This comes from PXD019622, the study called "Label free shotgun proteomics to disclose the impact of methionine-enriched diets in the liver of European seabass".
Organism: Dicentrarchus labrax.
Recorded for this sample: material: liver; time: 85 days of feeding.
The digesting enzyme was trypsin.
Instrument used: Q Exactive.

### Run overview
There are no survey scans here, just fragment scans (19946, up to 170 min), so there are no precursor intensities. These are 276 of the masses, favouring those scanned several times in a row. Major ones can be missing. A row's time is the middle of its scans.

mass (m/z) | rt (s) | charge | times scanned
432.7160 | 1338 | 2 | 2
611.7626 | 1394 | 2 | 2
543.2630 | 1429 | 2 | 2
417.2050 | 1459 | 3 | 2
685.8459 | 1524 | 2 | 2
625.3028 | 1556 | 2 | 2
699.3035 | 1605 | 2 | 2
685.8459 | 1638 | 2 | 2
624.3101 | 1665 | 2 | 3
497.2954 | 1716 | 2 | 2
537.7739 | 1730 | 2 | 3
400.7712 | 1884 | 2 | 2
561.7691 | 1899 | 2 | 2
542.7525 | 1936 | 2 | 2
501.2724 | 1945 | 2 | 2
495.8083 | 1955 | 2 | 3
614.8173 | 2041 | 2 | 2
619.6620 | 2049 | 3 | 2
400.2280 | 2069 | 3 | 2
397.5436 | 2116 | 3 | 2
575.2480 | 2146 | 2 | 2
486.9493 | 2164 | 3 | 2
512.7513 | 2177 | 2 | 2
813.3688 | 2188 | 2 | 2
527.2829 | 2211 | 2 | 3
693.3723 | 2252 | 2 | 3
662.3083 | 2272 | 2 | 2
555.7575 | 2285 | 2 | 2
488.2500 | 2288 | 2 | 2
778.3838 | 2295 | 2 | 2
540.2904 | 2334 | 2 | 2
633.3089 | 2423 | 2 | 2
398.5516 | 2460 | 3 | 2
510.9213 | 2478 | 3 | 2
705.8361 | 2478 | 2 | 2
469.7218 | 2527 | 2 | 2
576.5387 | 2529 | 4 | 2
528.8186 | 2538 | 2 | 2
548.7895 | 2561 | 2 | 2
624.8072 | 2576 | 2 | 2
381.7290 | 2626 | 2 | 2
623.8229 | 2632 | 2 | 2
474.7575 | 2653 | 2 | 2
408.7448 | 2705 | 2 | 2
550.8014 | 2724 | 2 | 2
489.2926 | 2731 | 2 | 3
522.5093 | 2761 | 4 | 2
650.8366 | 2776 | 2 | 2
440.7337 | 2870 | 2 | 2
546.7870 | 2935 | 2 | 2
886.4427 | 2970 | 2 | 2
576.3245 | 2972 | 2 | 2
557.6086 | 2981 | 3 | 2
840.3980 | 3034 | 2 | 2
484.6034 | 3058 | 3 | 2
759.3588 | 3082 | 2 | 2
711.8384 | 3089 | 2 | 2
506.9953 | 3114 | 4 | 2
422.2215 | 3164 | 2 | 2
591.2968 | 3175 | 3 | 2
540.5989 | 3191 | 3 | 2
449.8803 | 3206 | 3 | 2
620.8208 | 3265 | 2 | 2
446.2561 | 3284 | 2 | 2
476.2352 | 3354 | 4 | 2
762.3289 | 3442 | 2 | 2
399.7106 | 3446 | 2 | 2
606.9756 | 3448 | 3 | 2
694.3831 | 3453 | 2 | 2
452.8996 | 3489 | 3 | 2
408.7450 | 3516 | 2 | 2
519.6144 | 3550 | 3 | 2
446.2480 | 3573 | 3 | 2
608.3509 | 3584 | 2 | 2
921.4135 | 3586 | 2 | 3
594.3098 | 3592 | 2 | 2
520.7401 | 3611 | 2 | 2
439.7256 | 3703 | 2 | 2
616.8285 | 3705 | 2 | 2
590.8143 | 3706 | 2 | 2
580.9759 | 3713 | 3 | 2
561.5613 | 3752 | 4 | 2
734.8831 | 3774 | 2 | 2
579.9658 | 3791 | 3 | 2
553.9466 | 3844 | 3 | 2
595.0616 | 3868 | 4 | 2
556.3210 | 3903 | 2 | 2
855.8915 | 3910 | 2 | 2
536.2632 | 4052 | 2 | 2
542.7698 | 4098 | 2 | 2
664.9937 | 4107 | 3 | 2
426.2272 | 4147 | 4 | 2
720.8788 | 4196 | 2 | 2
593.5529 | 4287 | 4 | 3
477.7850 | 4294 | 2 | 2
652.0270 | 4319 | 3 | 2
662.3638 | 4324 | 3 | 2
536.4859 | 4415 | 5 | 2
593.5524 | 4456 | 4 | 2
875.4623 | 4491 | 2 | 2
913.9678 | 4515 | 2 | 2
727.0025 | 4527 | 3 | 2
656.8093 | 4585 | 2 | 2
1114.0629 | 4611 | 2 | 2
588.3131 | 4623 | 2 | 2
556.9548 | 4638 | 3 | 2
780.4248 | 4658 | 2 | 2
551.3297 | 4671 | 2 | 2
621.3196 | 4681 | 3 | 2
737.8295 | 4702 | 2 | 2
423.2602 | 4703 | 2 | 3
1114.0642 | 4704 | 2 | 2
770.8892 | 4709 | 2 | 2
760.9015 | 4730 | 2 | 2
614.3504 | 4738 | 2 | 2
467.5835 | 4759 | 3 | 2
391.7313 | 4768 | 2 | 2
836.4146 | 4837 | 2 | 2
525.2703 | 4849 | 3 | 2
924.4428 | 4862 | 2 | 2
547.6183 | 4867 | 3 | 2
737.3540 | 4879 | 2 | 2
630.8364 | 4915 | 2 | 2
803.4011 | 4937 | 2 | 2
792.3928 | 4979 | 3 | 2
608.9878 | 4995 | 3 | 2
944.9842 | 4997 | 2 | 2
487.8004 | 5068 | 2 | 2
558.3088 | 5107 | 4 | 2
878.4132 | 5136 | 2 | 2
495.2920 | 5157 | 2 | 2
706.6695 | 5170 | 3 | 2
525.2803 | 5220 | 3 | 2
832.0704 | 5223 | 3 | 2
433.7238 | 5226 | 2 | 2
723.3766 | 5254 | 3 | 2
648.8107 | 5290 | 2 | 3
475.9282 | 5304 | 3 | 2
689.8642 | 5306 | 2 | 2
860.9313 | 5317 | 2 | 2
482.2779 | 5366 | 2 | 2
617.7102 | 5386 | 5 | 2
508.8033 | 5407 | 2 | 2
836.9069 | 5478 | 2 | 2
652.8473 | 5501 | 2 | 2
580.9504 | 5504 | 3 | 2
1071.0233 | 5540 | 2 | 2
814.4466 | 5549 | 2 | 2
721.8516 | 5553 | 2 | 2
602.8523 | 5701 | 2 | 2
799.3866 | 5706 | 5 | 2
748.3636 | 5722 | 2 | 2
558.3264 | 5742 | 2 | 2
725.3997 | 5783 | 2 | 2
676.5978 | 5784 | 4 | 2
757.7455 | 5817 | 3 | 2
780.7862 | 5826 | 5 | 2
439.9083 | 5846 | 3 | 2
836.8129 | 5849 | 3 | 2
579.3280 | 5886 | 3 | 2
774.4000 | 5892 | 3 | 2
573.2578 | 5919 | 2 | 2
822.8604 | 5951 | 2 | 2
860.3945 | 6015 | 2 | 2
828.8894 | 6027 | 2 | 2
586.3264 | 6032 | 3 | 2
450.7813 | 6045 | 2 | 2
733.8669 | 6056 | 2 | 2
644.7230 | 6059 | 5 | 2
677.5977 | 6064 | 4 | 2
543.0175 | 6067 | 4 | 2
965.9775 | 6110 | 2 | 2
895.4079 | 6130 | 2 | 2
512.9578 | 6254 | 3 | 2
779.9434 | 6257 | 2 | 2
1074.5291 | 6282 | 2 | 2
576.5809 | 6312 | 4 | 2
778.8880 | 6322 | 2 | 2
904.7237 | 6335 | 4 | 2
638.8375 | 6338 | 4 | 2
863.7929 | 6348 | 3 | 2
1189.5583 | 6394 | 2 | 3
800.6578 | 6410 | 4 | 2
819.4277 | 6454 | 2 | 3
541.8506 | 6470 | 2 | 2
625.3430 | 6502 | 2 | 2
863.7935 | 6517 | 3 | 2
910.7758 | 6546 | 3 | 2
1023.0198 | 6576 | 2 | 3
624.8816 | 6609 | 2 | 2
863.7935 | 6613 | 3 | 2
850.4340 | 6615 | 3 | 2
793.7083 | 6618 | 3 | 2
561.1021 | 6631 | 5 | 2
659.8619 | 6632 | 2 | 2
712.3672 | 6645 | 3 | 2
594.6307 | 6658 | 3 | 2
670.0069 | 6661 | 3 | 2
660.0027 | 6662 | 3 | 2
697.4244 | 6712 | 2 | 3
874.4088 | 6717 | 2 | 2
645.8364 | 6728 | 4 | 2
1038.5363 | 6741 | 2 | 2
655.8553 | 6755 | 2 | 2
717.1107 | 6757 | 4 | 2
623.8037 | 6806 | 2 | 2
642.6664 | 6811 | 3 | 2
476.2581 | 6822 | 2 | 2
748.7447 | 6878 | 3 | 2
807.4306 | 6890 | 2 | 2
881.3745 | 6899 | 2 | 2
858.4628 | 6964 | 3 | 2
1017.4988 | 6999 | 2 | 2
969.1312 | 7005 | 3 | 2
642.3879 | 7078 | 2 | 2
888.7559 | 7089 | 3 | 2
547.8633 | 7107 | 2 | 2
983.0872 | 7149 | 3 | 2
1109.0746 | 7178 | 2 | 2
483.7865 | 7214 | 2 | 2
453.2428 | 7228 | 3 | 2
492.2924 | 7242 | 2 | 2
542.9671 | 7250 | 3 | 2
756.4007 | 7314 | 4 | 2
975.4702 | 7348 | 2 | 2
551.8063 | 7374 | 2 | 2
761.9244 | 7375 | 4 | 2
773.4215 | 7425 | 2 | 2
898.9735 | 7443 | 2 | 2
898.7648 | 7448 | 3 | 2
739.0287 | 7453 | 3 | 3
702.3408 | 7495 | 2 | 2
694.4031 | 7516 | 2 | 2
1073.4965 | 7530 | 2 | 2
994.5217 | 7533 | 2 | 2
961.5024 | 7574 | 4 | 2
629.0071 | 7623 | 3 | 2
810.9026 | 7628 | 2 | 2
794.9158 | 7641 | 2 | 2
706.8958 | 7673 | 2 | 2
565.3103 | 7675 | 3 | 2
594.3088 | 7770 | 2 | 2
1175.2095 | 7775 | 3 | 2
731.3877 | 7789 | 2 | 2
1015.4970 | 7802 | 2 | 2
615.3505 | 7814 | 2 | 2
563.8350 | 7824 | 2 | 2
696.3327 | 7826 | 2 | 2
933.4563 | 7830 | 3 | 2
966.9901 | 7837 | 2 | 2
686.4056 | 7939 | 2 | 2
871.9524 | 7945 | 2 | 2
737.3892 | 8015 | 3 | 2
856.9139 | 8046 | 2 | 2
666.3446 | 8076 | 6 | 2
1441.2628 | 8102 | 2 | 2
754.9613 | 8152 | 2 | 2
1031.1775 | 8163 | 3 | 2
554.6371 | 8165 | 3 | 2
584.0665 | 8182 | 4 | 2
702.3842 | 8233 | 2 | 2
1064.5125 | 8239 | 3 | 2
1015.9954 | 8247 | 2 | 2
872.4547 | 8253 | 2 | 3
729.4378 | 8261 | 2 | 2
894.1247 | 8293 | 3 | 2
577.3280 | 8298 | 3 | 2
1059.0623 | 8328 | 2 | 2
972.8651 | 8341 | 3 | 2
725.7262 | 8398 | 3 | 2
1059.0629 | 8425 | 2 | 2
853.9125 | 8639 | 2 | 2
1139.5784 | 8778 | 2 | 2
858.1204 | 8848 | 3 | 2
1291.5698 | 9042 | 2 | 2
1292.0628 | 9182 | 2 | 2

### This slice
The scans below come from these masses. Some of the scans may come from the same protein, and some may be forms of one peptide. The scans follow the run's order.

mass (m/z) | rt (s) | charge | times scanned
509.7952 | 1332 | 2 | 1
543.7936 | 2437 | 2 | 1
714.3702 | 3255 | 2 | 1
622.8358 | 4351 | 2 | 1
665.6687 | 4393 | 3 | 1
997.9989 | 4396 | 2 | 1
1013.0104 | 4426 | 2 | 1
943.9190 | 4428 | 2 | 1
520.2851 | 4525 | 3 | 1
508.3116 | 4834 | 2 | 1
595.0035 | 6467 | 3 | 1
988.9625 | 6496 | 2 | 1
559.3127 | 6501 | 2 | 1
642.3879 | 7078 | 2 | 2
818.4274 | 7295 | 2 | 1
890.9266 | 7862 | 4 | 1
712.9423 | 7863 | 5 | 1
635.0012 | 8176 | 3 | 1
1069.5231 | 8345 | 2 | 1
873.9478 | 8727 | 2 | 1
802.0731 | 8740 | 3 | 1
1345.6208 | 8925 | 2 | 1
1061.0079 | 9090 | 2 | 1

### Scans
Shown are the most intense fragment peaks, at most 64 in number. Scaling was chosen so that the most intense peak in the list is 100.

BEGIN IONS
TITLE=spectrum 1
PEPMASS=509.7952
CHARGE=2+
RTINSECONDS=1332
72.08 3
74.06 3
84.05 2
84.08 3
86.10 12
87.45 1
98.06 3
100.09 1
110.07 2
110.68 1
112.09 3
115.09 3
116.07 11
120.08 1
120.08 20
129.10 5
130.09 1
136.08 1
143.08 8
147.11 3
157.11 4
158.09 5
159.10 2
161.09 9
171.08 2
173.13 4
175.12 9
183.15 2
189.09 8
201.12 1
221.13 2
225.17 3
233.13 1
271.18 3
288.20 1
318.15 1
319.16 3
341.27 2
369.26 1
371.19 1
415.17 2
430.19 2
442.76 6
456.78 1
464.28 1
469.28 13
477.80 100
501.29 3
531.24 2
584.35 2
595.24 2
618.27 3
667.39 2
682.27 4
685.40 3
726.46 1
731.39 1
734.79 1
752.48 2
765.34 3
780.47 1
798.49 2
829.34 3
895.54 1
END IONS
Ranked matches:
#1 RLVASGM[+15.9949]LR, 90%
From: H1.0 linker histone (H10, E6ZGX2)
Assignments:
72.08	imm V
86.10	imm L/I
112.09	imm R-NH3
157.11	y1-H2O
158.09	y1-NH3
175.12	y1
271.18	y2-NH3
288.20	y2
341.27	a3
369.26	b3
477.80	p-CH4SO(2+)
501.29	p-NH3(2+)
584.35	b6
667.39	b7-CH4SO
685.40	y7-CH4SO
731.39	b7
798.49	y8-CH4SO
Looks chimeric with: STFSM[+15.9949]EGDK [z=2] - y1 147.11, b2 189.09, y3 319.16, y5 595.24, y6 682.27, y7 829.34

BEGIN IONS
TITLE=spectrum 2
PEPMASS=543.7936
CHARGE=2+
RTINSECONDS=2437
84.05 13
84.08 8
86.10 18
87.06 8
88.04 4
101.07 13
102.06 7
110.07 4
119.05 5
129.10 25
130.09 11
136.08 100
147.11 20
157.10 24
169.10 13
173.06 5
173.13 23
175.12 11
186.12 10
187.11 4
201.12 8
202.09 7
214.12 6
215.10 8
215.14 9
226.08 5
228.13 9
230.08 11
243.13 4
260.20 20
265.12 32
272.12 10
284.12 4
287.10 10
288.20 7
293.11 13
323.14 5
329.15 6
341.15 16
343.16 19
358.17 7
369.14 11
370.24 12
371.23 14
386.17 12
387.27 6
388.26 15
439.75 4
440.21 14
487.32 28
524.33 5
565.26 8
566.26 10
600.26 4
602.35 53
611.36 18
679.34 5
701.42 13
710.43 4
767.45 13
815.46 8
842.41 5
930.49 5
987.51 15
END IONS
Ranked matches:
#1 VGDNVDVQIK, 99%
From: H1.0 linker histone (H10, E6ZGX2)
Assignments:
84.05	imm Q-NH3
84.08	imm K-NH3
86.10	imm L/I
87.06	imm N
88.04	imm D
101.07	imm Q
129.10	a2
130.09	y1-NH3
147.11	y1
157.10	b2
260.20	y2
272.12	b3
287.10	int GDN
329.15	int DNV
343.16	int DVQ
358.17	a4
369.14	b4-NH3
370.24	y3-H2O
371.23	y3-NH3
386.17	b4
388.26	y3
487.32	y4
600.26	b6
602.35	y5
701.42	y6
815.46	y7
930.49	y8
987.51	y9

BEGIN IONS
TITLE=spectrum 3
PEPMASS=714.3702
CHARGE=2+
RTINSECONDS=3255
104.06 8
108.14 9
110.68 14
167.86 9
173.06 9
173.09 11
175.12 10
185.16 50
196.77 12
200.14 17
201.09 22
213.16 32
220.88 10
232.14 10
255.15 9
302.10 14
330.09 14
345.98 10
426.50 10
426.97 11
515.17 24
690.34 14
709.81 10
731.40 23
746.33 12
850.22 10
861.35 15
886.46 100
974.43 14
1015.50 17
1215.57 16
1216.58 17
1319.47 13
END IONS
Ranked matches:
#1 LVAEEPVSEVEAR, 90%
From: NADH dehydrogenase [ubiquinone] iron-sulfur protein 6, mitochondrial (ndufs6, A0A8P4KNK0)
Assignments:
173.09	int AE-CO
175.12	y1
185.16	a2
201.09	int AE
213.16	b2
690.34	y6
886.46	y8
1015.50	y9
1215.57	y11
1216.58	y11 isotope

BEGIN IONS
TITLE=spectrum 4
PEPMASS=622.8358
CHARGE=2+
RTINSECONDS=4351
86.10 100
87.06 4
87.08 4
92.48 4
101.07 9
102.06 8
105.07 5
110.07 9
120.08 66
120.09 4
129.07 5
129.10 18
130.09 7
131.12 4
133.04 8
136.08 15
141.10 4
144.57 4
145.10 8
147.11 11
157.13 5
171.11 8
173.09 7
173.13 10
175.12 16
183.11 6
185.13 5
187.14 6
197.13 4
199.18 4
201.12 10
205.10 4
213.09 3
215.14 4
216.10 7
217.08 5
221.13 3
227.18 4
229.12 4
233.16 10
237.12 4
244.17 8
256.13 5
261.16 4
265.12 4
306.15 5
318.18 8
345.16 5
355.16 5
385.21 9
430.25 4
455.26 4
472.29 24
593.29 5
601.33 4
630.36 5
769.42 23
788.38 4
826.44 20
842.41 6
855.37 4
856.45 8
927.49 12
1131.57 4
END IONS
Ranked matches:
#1 IGFTGPAEPSLR, 99%
From: arylamine N-acetyltransferase (LOC127369476, A0A8P4G610)
Assignments:
86.10	imm L/I
102.06	imm E
120.08	imm F
171.11	b2
173.13	int SL-CO
175.12	y1
183.11	int SL-H2O
201.12	int SL
205.10	int GF
256.13	int TGP
306.15	int GFT
318.18	b3
355.16	int GPAE
385.21	y7(2+)
455.26	y4-NH3
472.29	y4
601.33	y5
769.42	y7
826.44	y8
927.49	y9
1131.57	y11

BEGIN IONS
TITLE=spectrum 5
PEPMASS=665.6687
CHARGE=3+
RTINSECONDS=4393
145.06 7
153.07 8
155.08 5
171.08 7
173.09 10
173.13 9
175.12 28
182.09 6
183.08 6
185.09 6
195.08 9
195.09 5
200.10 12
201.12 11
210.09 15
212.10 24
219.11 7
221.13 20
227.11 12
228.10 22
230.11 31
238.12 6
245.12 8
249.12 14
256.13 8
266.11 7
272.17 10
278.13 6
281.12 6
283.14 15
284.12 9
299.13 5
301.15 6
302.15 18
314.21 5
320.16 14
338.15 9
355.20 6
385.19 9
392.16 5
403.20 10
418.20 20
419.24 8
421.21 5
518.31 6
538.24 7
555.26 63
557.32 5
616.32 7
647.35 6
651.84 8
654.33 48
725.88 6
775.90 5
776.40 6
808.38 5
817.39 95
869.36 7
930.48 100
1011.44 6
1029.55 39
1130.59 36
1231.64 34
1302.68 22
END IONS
Ranked matches:
#1 GSTQATFATTVLYVHNER, 99%
From: Glucose-6-phosphate 1-dehydrogenase (A0A8C4NZR9)
Assignments:
145.06	b2
155.08	int AT-H2O
173.09	int AT
173.13	int TV-CO
175.12	y1
200.10	int QA
201.12	int TV
212.10	int TQ-H2O
219.11	int FA
221.13	int TF-CO
228.10	b3-H2O
230.11	int TQ
249.12	int TF
278.13	y4(2+)
283.14	int TQA-H2O
301.15	int TQA
302.15	int ATF-H2O
314.21	int TVL
320.16	int ATF
418.20	y3
421.21	int TFAT
538.24	y4-NH3
555.26	y4
616.32	y10(2+)
651.84	y11(2+)
654.33	y5
775.90	y13(2+)
776.40	y13(2+) isotope
817.39	y6
930.48	y7
1029.55	y8
1130.59	y9
1231.64	y10
1302.68	y11

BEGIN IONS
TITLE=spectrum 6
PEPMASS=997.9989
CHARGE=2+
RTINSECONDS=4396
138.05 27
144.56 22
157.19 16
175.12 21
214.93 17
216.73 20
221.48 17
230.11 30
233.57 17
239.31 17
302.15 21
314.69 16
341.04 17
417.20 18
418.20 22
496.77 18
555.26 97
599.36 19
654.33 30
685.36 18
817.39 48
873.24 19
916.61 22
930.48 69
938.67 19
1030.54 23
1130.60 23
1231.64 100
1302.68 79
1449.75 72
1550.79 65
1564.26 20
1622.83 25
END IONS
Same neutral mass as scan 5, at another charge and at about the same time. Shared peaks include scan 5's y3, y4, y5, y6, y7, y9, y10 and y11.
Ranked matches:
#1 GSTQATFATTVLYVHNER, 99%
From: Glucose-6-phosphate 1-dehydrogenase (A0A8C4NZR9)
Assignments:
175.12	y1
230.11	int TQ
418.20	y3
555.26	y4
654.33	y5
817.39	y6
930.48	y7
1130.60	y9
1231.64	y10
1302.68	y11
1449.75	y12
1550.79	y13

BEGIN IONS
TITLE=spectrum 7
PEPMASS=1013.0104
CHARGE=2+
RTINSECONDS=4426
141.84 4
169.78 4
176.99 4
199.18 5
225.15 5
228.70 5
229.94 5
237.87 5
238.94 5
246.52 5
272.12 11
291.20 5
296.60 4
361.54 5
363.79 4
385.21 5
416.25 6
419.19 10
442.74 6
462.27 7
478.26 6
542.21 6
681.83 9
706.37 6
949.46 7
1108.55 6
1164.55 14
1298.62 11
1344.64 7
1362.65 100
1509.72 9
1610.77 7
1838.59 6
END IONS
Ranked matches:
#1 LISTTFPTGGTGGEVETTTR, 90%
From: arylamine N-acetyltransferase (LOC127369476, A0A8P4G610)
Assignments:
199.18	a2
478.26	y4
681.83	y14(2+)
706.37	y6
949.46	y9
1164.55	y12
1344.64	y14-H2O
1362.65	y14
1509.72	y15
1610.77	y16

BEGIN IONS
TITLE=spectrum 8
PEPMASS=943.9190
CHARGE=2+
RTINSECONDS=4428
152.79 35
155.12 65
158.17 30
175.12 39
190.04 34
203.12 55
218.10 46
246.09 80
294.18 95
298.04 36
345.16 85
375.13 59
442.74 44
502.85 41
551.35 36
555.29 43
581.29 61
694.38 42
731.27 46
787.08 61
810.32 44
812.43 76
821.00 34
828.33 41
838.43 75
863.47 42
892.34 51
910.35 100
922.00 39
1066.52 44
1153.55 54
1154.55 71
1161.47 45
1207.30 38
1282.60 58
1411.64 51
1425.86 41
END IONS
Ranked matches:
#1 VMNMEESNNGSLSAEFK, 99%
From: Signal transducer and activator of transcription (stat3, A0A8C4HUC6)
Assignments:
203.12	a2
294.18	y2
345.16	b3
375.13	int NME
581.29	y5
694.38	y6
838.43	y8
1066.52	y10
1153.55	y11
1154.55	y11 isotope
1282.60	y12
1411.64	y13

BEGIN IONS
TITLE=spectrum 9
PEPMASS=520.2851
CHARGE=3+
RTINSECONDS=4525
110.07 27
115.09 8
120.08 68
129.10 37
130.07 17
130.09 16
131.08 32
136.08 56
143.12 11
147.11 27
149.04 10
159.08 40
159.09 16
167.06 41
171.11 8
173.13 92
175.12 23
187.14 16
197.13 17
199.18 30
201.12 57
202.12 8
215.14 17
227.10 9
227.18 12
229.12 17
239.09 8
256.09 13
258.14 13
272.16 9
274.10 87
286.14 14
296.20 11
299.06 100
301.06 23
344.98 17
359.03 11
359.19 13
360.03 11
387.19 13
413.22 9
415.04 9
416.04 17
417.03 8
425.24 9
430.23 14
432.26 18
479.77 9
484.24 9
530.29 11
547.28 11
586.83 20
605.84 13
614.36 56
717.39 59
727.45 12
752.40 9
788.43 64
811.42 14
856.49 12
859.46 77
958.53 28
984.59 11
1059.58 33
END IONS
Ranked matches:
#1 TGDIITVAAGLDREK, 99%
From: Cadherin 2, type 1, N-cadherin (neuronal) (LOC127350795, A0A8C4F3W2)
Assignments:
129.10	y1-H2O
130.09	y1-NH3
131.08	a2
147.11	y1
159.08	b2
256.09	b3-H2O
258.14	y2-H2O
272.16	int TVA
274.10	b3
286.14	int GDI
359.19	a4
387.19	b4
430.23	y8(2+)
432.26	y3
479.77	y9(2+)
530.29	y10(2+)
547.28	y4
586.83	y11(2+)
717.39	y6
788.43	y7
859.46	y8
958.53	y9
1059.58	y10

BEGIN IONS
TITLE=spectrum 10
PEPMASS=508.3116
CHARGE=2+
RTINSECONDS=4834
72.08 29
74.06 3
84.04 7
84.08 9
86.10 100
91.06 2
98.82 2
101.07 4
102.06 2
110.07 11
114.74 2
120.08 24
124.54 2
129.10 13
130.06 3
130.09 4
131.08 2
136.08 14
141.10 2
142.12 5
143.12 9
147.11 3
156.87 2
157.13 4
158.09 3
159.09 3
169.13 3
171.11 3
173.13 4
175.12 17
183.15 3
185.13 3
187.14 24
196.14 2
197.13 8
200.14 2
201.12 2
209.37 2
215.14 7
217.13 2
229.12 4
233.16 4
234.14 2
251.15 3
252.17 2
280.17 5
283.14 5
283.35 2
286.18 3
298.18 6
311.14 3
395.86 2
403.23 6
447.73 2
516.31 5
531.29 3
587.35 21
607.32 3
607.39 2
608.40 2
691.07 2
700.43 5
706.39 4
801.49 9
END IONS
Ranked matches:
#1 ITTIAILDR, 99%
From: a variant or close relative of Cadherin 2, type 1, N-cadherin (neuronal) (LOC127350795, A0A8C4F3W2)
Assignments:
74.06	imm T
86.10	imm L/I
157.13	int IA-CO
158.09	y1-NH3
175.12	y1
185.13	int IA
187.14	a2
197.13	b2-H2O
201.12	int LD-CO
215.14	b2
229.12	int LD
286.18	int TIA
298.18	b3-H2O
403.23	y3
516.31	y4
587.35	y5
700.43	y6
801.49	y7

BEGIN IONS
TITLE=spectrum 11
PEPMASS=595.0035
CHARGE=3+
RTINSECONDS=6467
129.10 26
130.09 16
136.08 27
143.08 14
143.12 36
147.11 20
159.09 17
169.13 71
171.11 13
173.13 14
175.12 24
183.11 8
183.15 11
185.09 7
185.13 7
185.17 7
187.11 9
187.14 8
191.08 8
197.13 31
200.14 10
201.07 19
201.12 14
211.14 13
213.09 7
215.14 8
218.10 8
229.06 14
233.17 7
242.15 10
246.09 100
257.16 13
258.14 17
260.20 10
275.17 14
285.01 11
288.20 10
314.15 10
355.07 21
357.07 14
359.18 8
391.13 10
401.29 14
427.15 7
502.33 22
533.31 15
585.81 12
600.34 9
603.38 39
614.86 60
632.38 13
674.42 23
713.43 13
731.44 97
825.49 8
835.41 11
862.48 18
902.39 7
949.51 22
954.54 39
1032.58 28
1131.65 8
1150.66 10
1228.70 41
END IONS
Ranked matches:
#1 MNLPVPVYLRPLDQK, 99%
From: C-Jun-amino-terminal kinase-interacting protein 4 (spag9a, A0A8C4P0T2)
Assignments:
129.10	y1-H2O
130.09	y1-NH3
136.08	imm Y
147.11	y1
218.10	a2
229.06	b2-NH3
246.09	b2
257.16	y2-H2O
258.14	y2-NH3
275.17	y2
359.18	b3
600.34	y5
614.86	y10(2+)
1032.58	y8
1131.65	y9
1228.70	y10

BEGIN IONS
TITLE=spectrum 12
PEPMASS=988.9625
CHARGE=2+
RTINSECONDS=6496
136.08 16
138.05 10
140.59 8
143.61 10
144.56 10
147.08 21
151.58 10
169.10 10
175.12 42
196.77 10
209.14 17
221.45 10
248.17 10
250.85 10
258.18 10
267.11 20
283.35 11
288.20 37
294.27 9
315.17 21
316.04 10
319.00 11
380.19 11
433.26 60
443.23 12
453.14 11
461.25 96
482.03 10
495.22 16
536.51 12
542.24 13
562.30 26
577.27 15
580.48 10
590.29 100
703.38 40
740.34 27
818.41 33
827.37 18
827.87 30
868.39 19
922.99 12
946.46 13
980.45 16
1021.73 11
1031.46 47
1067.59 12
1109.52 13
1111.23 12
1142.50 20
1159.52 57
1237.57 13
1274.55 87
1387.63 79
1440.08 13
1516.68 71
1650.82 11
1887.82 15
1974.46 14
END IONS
Ranked matches:
#1 [-17.0265]-QLVHELDQYQYC[+57.0215]ELR, 99%
From: Proteasome activator complex subunit 1 (psme1, A0A8C4DS45)
Assignments:
136.08	imm Y
175.12	y1
267.11	int HE
288.20	y2
380.19	int HEL
433.26	a4
453.14	int YC[+57.0215]E
461.25	b4
495.22	int HELD
562.30	a5
577.27	y4
590.29	b5
703.38	b6
740.34	y5
818.41	b7
827.37	y12(2+)
827.87	y12(2+) isotope
868.39	y6
946.46	b8
980.45	p-NH3(2+)
1031.46	y7
1109.52	b9
1142.50	y8-NH3
1159.52	y8
1237.57	b10
1274.55	y9
1387.63	y10
1516.68	y11

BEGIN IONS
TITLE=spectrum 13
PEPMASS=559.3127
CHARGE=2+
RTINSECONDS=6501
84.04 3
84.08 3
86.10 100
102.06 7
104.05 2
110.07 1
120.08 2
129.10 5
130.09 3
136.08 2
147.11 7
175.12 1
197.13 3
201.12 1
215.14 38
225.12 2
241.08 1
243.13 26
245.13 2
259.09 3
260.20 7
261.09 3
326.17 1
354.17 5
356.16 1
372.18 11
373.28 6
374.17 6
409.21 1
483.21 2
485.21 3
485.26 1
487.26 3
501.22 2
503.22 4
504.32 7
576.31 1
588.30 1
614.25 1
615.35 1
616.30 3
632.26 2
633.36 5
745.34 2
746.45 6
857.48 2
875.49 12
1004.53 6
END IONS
Ranked matches:
#1 IEELEMLLK, 99%
From: Proteasome activator complex subunit 1 (psme1, A0A8C4DS45)
Assignments:
84.04	imm E-H2O
84.08	imm K-NH3
86.10	imm L/I
102.06	imm E
104.05	imm M
129.10	y1-H2O
130.09	y1-NH3
147.11	y1
215.14	a2
225.12	b2-H2O
241.08	int EE-H2O
243.13	b2
245.13	int ML
259.09	int EE
260.20	y2
261.09	int EM
354.17	b3-H2O
356.16	int LEM-H2O
372.18	b3
373.28	y3
374.17	int LEM
485.26	b4
487.26	int LEML
501.22	int EELE
503.22	int ELEM
504.32	y4
615.35	y5-H2O
633.36	y5
745.34	b6
746.45	y6
857.48	y7-H2O
875.49	y7
1004.53	y8

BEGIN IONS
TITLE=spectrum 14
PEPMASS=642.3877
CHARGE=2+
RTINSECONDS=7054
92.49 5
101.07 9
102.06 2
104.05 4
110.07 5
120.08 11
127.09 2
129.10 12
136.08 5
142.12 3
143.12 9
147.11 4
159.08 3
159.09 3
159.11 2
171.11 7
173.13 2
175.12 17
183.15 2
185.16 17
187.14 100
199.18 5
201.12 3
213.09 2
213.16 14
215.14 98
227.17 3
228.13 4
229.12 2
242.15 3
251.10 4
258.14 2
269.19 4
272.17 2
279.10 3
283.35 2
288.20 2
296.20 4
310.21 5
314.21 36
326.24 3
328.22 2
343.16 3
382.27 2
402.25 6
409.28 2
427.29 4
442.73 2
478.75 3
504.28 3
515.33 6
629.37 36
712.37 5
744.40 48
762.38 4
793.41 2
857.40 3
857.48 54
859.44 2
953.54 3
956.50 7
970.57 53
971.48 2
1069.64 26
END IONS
Ranked matches:
#1 TLVLLDNLNIR, 99%
From: Dolichyl-diphosphooligosaccharide--protein glycosyltransferase 48 kDa subunit (A0A8C4GMC9)
Assignments:
175.12	y1
185.16	int LV-CO
187.14	a2
199.18	int LL-CO
201.12	int LD-CO
213.16	int LV
215.14	b2
227.17	int LL
228.13	int NL
229.12	int LD
288.20	y2
296.20	b3-H2O
314.21	b3
326.24	int LVL
343.16	int LDN
402.25	y3
409.28	b4-H2O
427.29	b4
515.33	y4
629.37	y5
744.40	y6
857.48	y7
953.54	y8-NH3
970.57	y8
1069.64	y9

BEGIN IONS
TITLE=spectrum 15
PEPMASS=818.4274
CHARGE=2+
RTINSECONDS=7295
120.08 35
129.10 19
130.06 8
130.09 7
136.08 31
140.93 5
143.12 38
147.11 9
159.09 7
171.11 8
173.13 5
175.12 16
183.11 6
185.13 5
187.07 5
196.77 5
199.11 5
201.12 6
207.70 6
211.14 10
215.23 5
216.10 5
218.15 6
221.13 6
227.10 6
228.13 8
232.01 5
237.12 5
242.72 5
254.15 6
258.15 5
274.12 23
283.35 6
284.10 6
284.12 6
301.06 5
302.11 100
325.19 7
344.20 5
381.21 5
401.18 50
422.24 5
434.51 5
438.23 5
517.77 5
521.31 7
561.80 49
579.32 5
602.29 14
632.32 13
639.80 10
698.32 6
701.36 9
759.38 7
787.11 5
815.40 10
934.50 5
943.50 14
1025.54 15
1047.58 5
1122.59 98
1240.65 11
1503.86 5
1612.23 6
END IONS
Ranked matches:
#1 DWVIPPINVPENSR, 99%
From: Cadherin 2, type 1, N-cadherin (neuronal) (LOC127350795, A0A8C4F3W2)
Assignments:
159.09	imm W
175.12	y1
199.11	int PE-CO
211.14	int IP
227.10	int PE
228.13	int IN
274.12	a2
284.10	b2-H2O
302.11	b2
325.19	int PIN
401.18	b3
422.24	int PPIN
521.31	int PPINV
561.80	y10(2+)
602.29	y5
701.36	y6
815.40	y7
1025.54	y9
1122.59	y10

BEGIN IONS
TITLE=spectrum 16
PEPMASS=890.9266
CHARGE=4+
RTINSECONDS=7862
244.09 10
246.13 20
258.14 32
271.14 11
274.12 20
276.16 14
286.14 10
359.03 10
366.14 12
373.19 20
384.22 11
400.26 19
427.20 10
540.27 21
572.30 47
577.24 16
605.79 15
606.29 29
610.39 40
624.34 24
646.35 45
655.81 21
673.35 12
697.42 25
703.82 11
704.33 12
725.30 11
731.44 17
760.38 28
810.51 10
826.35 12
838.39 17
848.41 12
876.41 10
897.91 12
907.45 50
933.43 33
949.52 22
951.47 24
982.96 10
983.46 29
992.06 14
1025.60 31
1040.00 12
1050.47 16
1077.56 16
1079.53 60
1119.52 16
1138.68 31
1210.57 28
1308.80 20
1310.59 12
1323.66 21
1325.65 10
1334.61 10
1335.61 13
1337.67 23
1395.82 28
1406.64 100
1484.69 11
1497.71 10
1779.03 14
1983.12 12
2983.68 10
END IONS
Ranked matches:
#1 DVMQNHLLQMLC[+57.0215]LVAMEKPASTSSDDVRDEK, 90%
From: Glucose-6-phosphate 1-dehydrogenase (A0A8C4NZR9)
Assignments:
258.14	y2-H2O
276.16	y2
373.19	int LQM
384.22	int KPAS
540.27	b9(2+)
605.79	b10(2+)
646.35	y5
703.82	y13(2+)
704.33	y13(2+) isotope
725.30	b6
838.39	b7
876.41	y7
897.91	y16(2+)
933.43	y17(2+)
951.47	b8
982.96	y18(2+)
1050.47	y9
1079.53	b9
1119.52	y20(2+)
1210.57	b10
1323.66	b11
1406.64	y13

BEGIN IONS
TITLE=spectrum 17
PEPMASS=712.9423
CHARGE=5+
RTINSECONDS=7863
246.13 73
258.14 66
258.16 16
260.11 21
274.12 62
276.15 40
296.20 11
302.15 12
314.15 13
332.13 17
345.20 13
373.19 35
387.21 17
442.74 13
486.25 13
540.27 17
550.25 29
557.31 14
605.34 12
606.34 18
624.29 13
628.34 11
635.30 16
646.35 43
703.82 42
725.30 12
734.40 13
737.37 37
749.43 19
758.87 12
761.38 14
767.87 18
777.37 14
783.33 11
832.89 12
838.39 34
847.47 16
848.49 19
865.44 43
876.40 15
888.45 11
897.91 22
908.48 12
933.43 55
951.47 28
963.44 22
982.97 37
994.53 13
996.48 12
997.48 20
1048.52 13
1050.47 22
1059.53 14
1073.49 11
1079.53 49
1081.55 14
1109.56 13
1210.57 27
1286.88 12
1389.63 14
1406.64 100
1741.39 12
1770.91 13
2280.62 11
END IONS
Same neutral mass as scan 16, in a different charge state and at about the same time. The peaks in common include scan 16's y5, y7, y9, y13, y13(2+), y16(2+), y17(2+) and y18(2+).
Ranked matches:
#1 DVMQNHLLQMLC[+57.0215]LVAMEKPASTSSDDVRDEK, 99%
From: Glucose-6-phosphate 1-dehydrogenase (A0A8C4NZR9)
Assignments:
246.13	int LC[+57.0215]-CO
258.14	y2-H2O
260.11	int MQ
274.12	int LC[+57.0215]
276.15	y2
302.15	int VAM
332.13	int AME
373.19	int LQM
387.21	int LC[+57.0215]L
540.27	b9(2+)
628.34	y5-H2O
646.35	y5
703.82	y13(2+)
725.30	b6
758.87	y14-H2O(2+)
761.38	y6
767.87	y14(2+)
838.39	b7
876.40	y7
897.91	y16(2+)
933.43	y17(2+)
951.47	b8
963.44	y8
982.97	y18(2+)
1050.47	y9
1079.53	b9
1210.57	b10
1406.64	y13

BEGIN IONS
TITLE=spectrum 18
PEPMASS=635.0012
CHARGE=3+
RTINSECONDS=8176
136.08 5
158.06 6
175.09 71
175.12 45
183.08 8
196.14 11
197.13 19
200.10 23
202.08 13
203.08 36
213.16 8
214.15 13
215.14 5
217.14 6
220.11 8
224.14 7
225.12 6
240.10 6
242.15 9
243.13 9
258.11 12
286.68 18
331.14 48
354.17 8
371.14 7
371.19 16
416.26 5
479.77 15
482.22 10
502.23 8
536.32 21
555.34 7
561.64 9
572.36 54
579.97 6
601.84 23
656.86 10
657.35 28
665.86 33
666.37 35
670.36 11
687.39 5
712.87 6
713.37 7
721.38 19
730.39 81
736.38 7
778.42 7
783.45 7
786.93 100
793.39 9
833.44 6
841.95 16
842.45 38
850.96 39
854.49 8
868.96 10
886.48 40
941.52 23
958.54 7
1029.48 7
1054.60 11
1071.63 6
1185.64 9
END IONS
Ranked matches:
#1 MAQLEQMLSALDQLRR, 99%
From: Signal transducer and activator of transcription (stat3, A0A8C4HUC6)
Assignments:
175.09	a2
175.12	y1
200.10	int AQ
203.08	b2
214.15	int QL-CO
215.14	int LE-CO
225.12	int LE-H2O
240.10	int EQ-H2O
242.15	int QL
243.13	int LE
258.11	int EQ
286.68	y4(2+)
331.14	b3
371.19	int QLE
479.77	y8(2+)
502.23	int LEQM
536.32	y9(2+)
555.34	y4-NH3
572.36	y4
601.84	y10(2+)
656.86	y11-H2O(2+)
657.35	y11-NH3(2+)
665.86	y11(2+)
666.37	y11(2+) isotope
670.36	y5-NH3
687.39	y5
721.38	y12-H2O(2+)
730.39	y12(2+)
778.42	y13-NH3(2+)
783.45	y6-NH3
786.93	y13(2+)
841.95	y14-H2O(2+)
842.45	y14-NH3(2+)
850.96	y14(2+)
854.49	y7-NH3
886.48	y15(2+)
941.52	y8-NH3
958.54	y8
1054.60	y9-NH3
1071.63	y9
1185.64	y10-NH3

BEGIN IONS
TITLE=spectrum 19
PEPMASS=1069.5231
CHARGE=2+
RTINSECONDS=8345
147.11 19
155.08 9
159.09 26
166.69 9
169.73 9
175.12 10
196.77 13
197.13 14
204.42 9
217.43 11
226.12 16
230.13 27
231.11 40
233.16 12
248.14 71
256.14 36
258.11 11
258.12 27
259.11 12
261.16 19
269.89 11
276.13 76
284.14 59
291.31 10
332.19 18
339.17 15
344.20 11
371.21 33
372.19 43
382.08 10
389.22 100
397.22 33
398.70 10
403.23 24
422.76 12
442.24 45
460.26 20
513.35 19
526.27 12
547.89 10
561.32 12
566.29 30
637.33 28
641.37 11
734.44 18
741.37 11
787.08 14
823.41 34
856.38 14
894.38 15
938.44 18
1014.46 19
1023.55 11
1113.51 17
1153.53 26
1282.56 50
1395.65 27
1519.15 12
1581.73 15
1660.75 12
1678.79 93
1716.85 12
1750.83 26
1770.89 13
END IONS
Ranked matches:
#1 QFLAPWIESQDWAYAANK, 99%
From: Signal transducer and activator of transcription (stat3, A0A8C4HUC6)
Assignments:
147.11	y1
159.09	imm W
248.14	a2
256.14	int PW-CO
258.12	b2-H2O
259.11	b2-NH3
261.16	y2
276.13	b2
284.14	int PW
332.19	y3
371.21	b3-H2O
372.19	b3-NH3
389.22	b3
397.22	int PWI
403.23	y4
442.24	b4-H2O
460.26	b4
526.27	int PWIE
566.29	y5
637.33	y6
823.41	y7
938.44	y8
1153.53	y10
1282.56	y11
1395.65	y12
1581.73	y13
1678.79	y14

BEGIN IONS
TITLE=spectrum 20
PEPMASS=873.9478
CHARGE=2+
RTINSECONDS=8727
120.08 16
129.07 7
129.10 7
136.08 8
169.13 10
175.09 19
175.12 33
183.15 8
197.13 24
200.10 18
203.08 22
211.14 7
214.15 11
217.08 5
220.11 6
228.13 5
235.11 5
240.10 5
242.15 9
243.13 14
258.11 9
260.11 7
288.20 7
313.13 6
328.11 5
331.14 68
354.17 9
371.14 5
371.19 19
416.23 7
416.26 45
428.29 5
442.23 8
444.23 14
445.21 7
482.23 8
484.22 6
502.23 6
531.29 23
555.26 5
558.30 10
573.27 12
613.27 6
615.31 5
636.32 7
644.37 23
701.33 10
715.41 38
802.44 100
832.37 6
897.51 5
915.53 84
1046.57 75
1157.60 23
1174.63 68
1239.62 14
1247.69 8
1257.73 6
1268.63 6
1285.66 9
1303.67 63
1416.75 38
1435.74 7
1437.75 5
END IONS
Relative to scan 18, this peptide measures about 156.10 Da lighter. Shared peaks include scan 18's b2, b3 and y1. Moved by the same mass: scan 18's y4 to 416.26 (y3 here), y5 to 531.29 (y4 here), y8 to 802.44 (y7 here), y9 to 915.53 (y8 here).
Ranked matches:
#1 MAQLEQMLSALDQLR, 99%
From: Signal transducer and activator of transcription (stat3, A0A8C4HUC6)
Assignments:
175.09	a2
175.12	y1
200.10	int AQ
203.08	b2
214.15	int QL-CO
240.10	int EQ-H2O
242.15	int QL
243.13	int LE
258.11	int EQ
260.11	int QM
288.20	y2
313.13	b3-H2O
331.14	b3
371.19	int QLE
416.23	a4
416.26	y3
442.23	int AQLE
444.23	b4
502.23	int LEQM
531.29	y4
555.26	b5-H2O
573.27	b5
644.37	y5
701.33	b6
715.41	y6
802.44	y7
832.37	b7
897.51	y8-H2O
915.53	y8
1046.57	y9
1157.60	y10-NH3
1174.63	y10
1285.66	y11-H2O
1303.67	y11
1416.75	y12

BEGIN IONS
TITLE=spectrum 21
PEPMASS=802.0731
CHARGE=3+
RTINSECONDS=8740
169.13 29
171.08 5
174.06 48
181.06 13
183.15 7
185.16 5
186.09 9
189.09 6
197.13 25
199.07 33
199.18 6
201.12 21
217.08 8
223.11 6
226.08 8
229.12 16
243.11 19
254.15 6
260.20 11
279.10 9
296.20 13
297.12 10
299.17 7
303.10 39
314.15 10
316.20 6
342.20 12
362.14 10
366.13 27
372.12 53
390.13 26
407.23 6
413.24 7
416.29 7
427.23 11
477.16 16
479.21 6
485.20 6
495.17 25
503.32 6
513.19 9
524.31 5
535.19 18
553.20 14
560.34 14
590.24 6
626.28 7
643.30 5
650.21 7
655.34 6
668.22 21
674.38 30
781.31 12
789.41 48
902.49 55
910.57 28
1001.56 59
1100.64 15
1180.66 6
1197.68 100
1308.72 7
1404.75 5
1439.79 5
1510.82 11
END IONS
Ranked matches:
#1 [+42.0106]-MESYDILANQPVVIDNGSGVIK, 99%
From: Beta-centractin (actr1b, A0A8P4K144)
Assignments:
169.13	int PV-CO
174.06	b1
186.09	int AN
189.09	int ES-CO
197.13	int PV
199.07	int ES-H2O
201.12	int DI-CO
217.08	int ES
229.12	int DI
243.11	int NQ
260.20	y2
279.10	int YD
296.20	int PVV
299.17	int LAN
303.10	b2
314.15	int ANQ
342.20	int DIL
362.14	a3
366.13	int SYD
372.12	b3-H2O
390.13	b3
413.24	int DILA
416.29	y4
427.23	int LANQ
479.21	int SYDI
495.17	int ESYD
503.32	y5
524.31	int PVVID
535.19	b4-H2O
553.20	b4
560.34	y6
650.21	b5-H2O
668.22	b5
674.38	y7
781.31	b6
789.41	y8
902.49	y9
1001.56	y10
1100.64	y11
1180.66	y12-NH3
1197.68	y12
1308.72	y13-NH3
1439.79	y14
1510.82	y15

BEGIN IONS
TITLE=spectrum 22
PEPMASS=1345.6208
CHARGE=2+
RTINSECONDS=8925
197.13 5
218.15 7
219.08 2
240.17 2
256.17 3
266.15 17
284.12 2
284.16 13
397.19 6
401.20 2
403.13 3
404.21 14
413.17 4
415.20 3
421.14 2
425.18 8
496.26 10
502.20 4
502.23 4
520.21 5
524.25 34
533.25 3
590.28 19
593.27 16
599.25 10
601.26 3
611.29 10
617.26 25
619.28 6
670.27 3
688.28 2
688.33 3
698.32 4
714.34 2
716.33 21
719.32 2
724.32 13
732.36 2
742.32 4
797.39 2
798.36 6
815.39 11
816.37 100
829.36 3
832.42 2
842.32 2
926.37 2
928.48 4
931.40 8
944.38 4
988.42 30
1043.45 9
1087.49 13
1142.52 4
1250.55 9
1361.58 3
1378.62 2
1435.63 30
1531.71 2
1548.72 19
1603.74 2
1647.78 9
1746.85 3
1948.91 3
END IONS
Ranked matches:
#1 C[+39.9949]IAPVSMSDVVLGQYVGDPEGEGEAK, 70%
#2 anything else, 30%
From: Glucose-6-phosphate 1-dehydrogenase (A0A8C4NZR9), if the peptide is right
Assignments:
197.13	int PV
218.15	y2
219.08	int SM
266.15	int PVS-H2O
284.12	int PEG
284.16	int PVS
397.19	a4
401.20	int SDVV
404.21	y4
413.17	int PEGE
415.20	int PVSM
421.14	int SMSD
425.18	b4
496.26	a5
502.23	int PVSMS
524.25	b5
533.25	y5
590.28	y6
593.27	b6-H2O
611.29	b6
617.26	int PVSMSD
719.32	y7
724.32	b7-H2O
742.32	b7
798.36	y8-H2O
815.39	y16-H2O(2+)
816.37	y8
829.36	b8
926.37	b9-H2O
931.40	y9
944.38	b9
988.42	y10
1043.45	b10
1087.49	y11
1142.52	b11
1250.55	y12
1361.58	y13-NH3
1378.62	y13
1435.63	y14
1548.72	y15
1603.74	b15
1647.78	y16
1746.85	y17
1948.91	y19

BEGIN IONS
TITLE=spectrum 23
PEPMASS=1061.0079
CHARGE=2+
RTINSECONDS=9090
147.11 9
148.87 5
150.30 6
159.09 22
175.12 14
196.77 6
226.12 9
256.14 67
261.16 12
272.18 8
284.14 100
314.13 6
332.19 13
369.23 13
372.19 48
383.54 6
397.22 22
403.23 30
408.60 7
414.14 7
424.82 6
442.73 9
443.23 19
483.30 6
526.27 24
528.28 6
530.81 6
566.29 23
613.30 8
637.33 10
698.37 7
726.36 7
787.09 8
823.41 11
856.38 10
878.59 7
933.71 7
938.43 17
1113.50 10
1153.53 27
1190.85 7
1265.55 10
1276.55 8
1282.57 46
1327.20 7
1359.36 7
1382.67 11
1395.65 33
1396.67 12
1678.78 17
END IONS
Compared with scan 19, the neutral mass is about 17.03 Da lighter. The peaks in common include scan 19's y5, y6, y7, y8, y10, y11, y12 and y14. Moved by the same mass: scan 19's b3 to 372.19, b4 to 443.23.
Ranked matches:
#1 [-17.0265]-QFLAPWIESQDWAYAANK, 99%
From: Signal transducer and activator of transcription (stat3, A0A8C4HUC6)
Assignments:
147.11	y1
159.09	imm W
256.14	int PW-CO
261.16	y2
284.14	int PW
332.19	y3
372.19	b3
397.22	int PWI
403.23	y4
443.23	b4
526.27	int PWIE
566.29	y5
613.30	int PWIES
637.33	y6
726.36	b6
823.41	y7
938.43	y8
1153.53	y10
1282.57	y11
1395.65	y12
1678.78	y14

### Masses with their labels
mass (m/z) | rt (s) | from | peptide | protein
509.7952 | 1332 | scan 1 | RLVASGM[+15.9949]LR | H10
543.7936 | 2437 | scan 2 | VGDNVDVQIK | H10
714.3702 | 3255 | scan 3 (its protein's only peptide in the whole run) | LVAEEPVSEVEAR | ndufs6 (rests on one peptide)
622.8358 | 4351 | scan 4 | IGFTGPAEPSLR | arylamine N-acetyltransferase (A0A8P4G610)
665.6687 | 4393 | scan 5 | GSTQATFATTVLYVHNER | Glucose-6-phosphate 1-dehydrogenase (A0A8C4NZR9)
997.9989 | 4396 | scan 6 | GSTQATFATTVLYVHNER | Glucose-6-phosphate 1-dehydrogenase (A0A8C4NZR9)
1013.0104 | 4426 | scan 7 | LISTTFPTGGTGGEVETTTR | arylamine N-acetyltransferase (A0A8P4G610)
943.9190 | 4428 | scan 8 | VMNMEESNNGSLSAEFK | stat3
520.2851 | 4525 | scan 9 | TGDIITVAAGLDREK | Cadherin 2, type 1, N-cadherin (neuronal) (A0A8C4F3W2)
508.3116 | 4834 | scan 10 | ITTIAILDR | a variant or close relative of Cadherin 2, type 1, N-cadherin (neuronal) (A0A8C4F3W2)
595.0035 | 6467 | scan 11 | MNLPVPVYLRPLDQK | spag9a
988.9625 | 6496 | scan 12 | [-17.0265]-QLVHELDQYQYC[+57.0215]ELR | psme1
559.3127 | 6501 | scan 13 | IEELEMLLK | psme1
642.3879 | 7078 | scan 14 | TLVLLDNLNIR | Dolichyl-diphosphooligosaccharide--protein glycosyltransferase 48 kDa subunit (A0A8C4GMC9)
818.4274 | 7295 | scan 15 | DWVIPPINVPENSR | Cadherin 2, type 1, N-cadherin (neuronal) (A0A8C4F3W2)
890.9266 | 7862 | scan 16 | DVMQNHLLQMLC[+57.0215]LVAMEKPASTSSDDVRDEK | Glucose-6-phosphate 1-dehydrogenase (A0A8C4NZR9)
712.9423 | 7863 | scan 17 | DVMQNHLLQMLC[+57.0215]LVAMEKPASTSSDDVRDEK | Glucose-6-phosphate 1-dehydrogenase (A0A8C4NZR9)
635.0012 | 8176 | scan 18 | MAQLEQMLSALDQLRR | stat3
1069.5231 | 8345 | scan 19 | QFLAPWIESQDWAYAANK | stat3
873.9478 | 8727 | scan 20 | MAQLEQMLSALDQLR | stat3
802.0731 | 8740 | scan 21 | [+42.0106]-MESYDILANQPVVIDNGSGVIK | actr1b
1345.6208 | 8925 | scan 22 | C[+39.9949]IAPVSMSDVVLGQYVGDPEGEGEAK (uncertain) | Glucose-6-phosphate 1-dehydrogenase (A0A8C4NZR9), if the peptide is right
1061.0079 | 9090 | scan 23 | [-17.0265]-QFLAPWIESQDWAYAANK | stat3

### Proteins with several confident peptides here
- Scans 1 and 2: 2 peptides of H1.0 linker histone (H10, E6ZGX2). These scans cover residues 58-67 and 72-80 of its 195 residues.
- Scans 4 and 7: 2 peptides of arylamine N-acetyltransferase (LOC127369476, A0A8P4G610). These scans cover residues 15-26 and 231-250 of its 287 residues.
- Scans 5, 6, 16 and 17: 2 peptides of Glucose-6-phosphate 1-dehydrogenase (A0A8C4NZR9). These scans cover residues 285-315 and 358-375 of its 542 residues. Scan 22 may belong here too.
- Scans 8, 18, 19, 20 and 23: 4 peptides of Signal transducer and activator of transcription (stat3, A0A8C4HUC6). These scans cover residues 32-49, 201-216 and 394-410 of its 784 residues.
- Scans 9, 10 and 15: 3 peptides of Cadherin 2, type 1, N-cadherin (neuronal) (LOC127350795, A0A8C4F3W2) or of its close relatives.
- Scans 12 and 13: 2 peptides of Proteasome activator complex subunit 1 (psme1, A0A8C4DS45). These scans cover residues 37-45 and 202-216 of its 252 residues.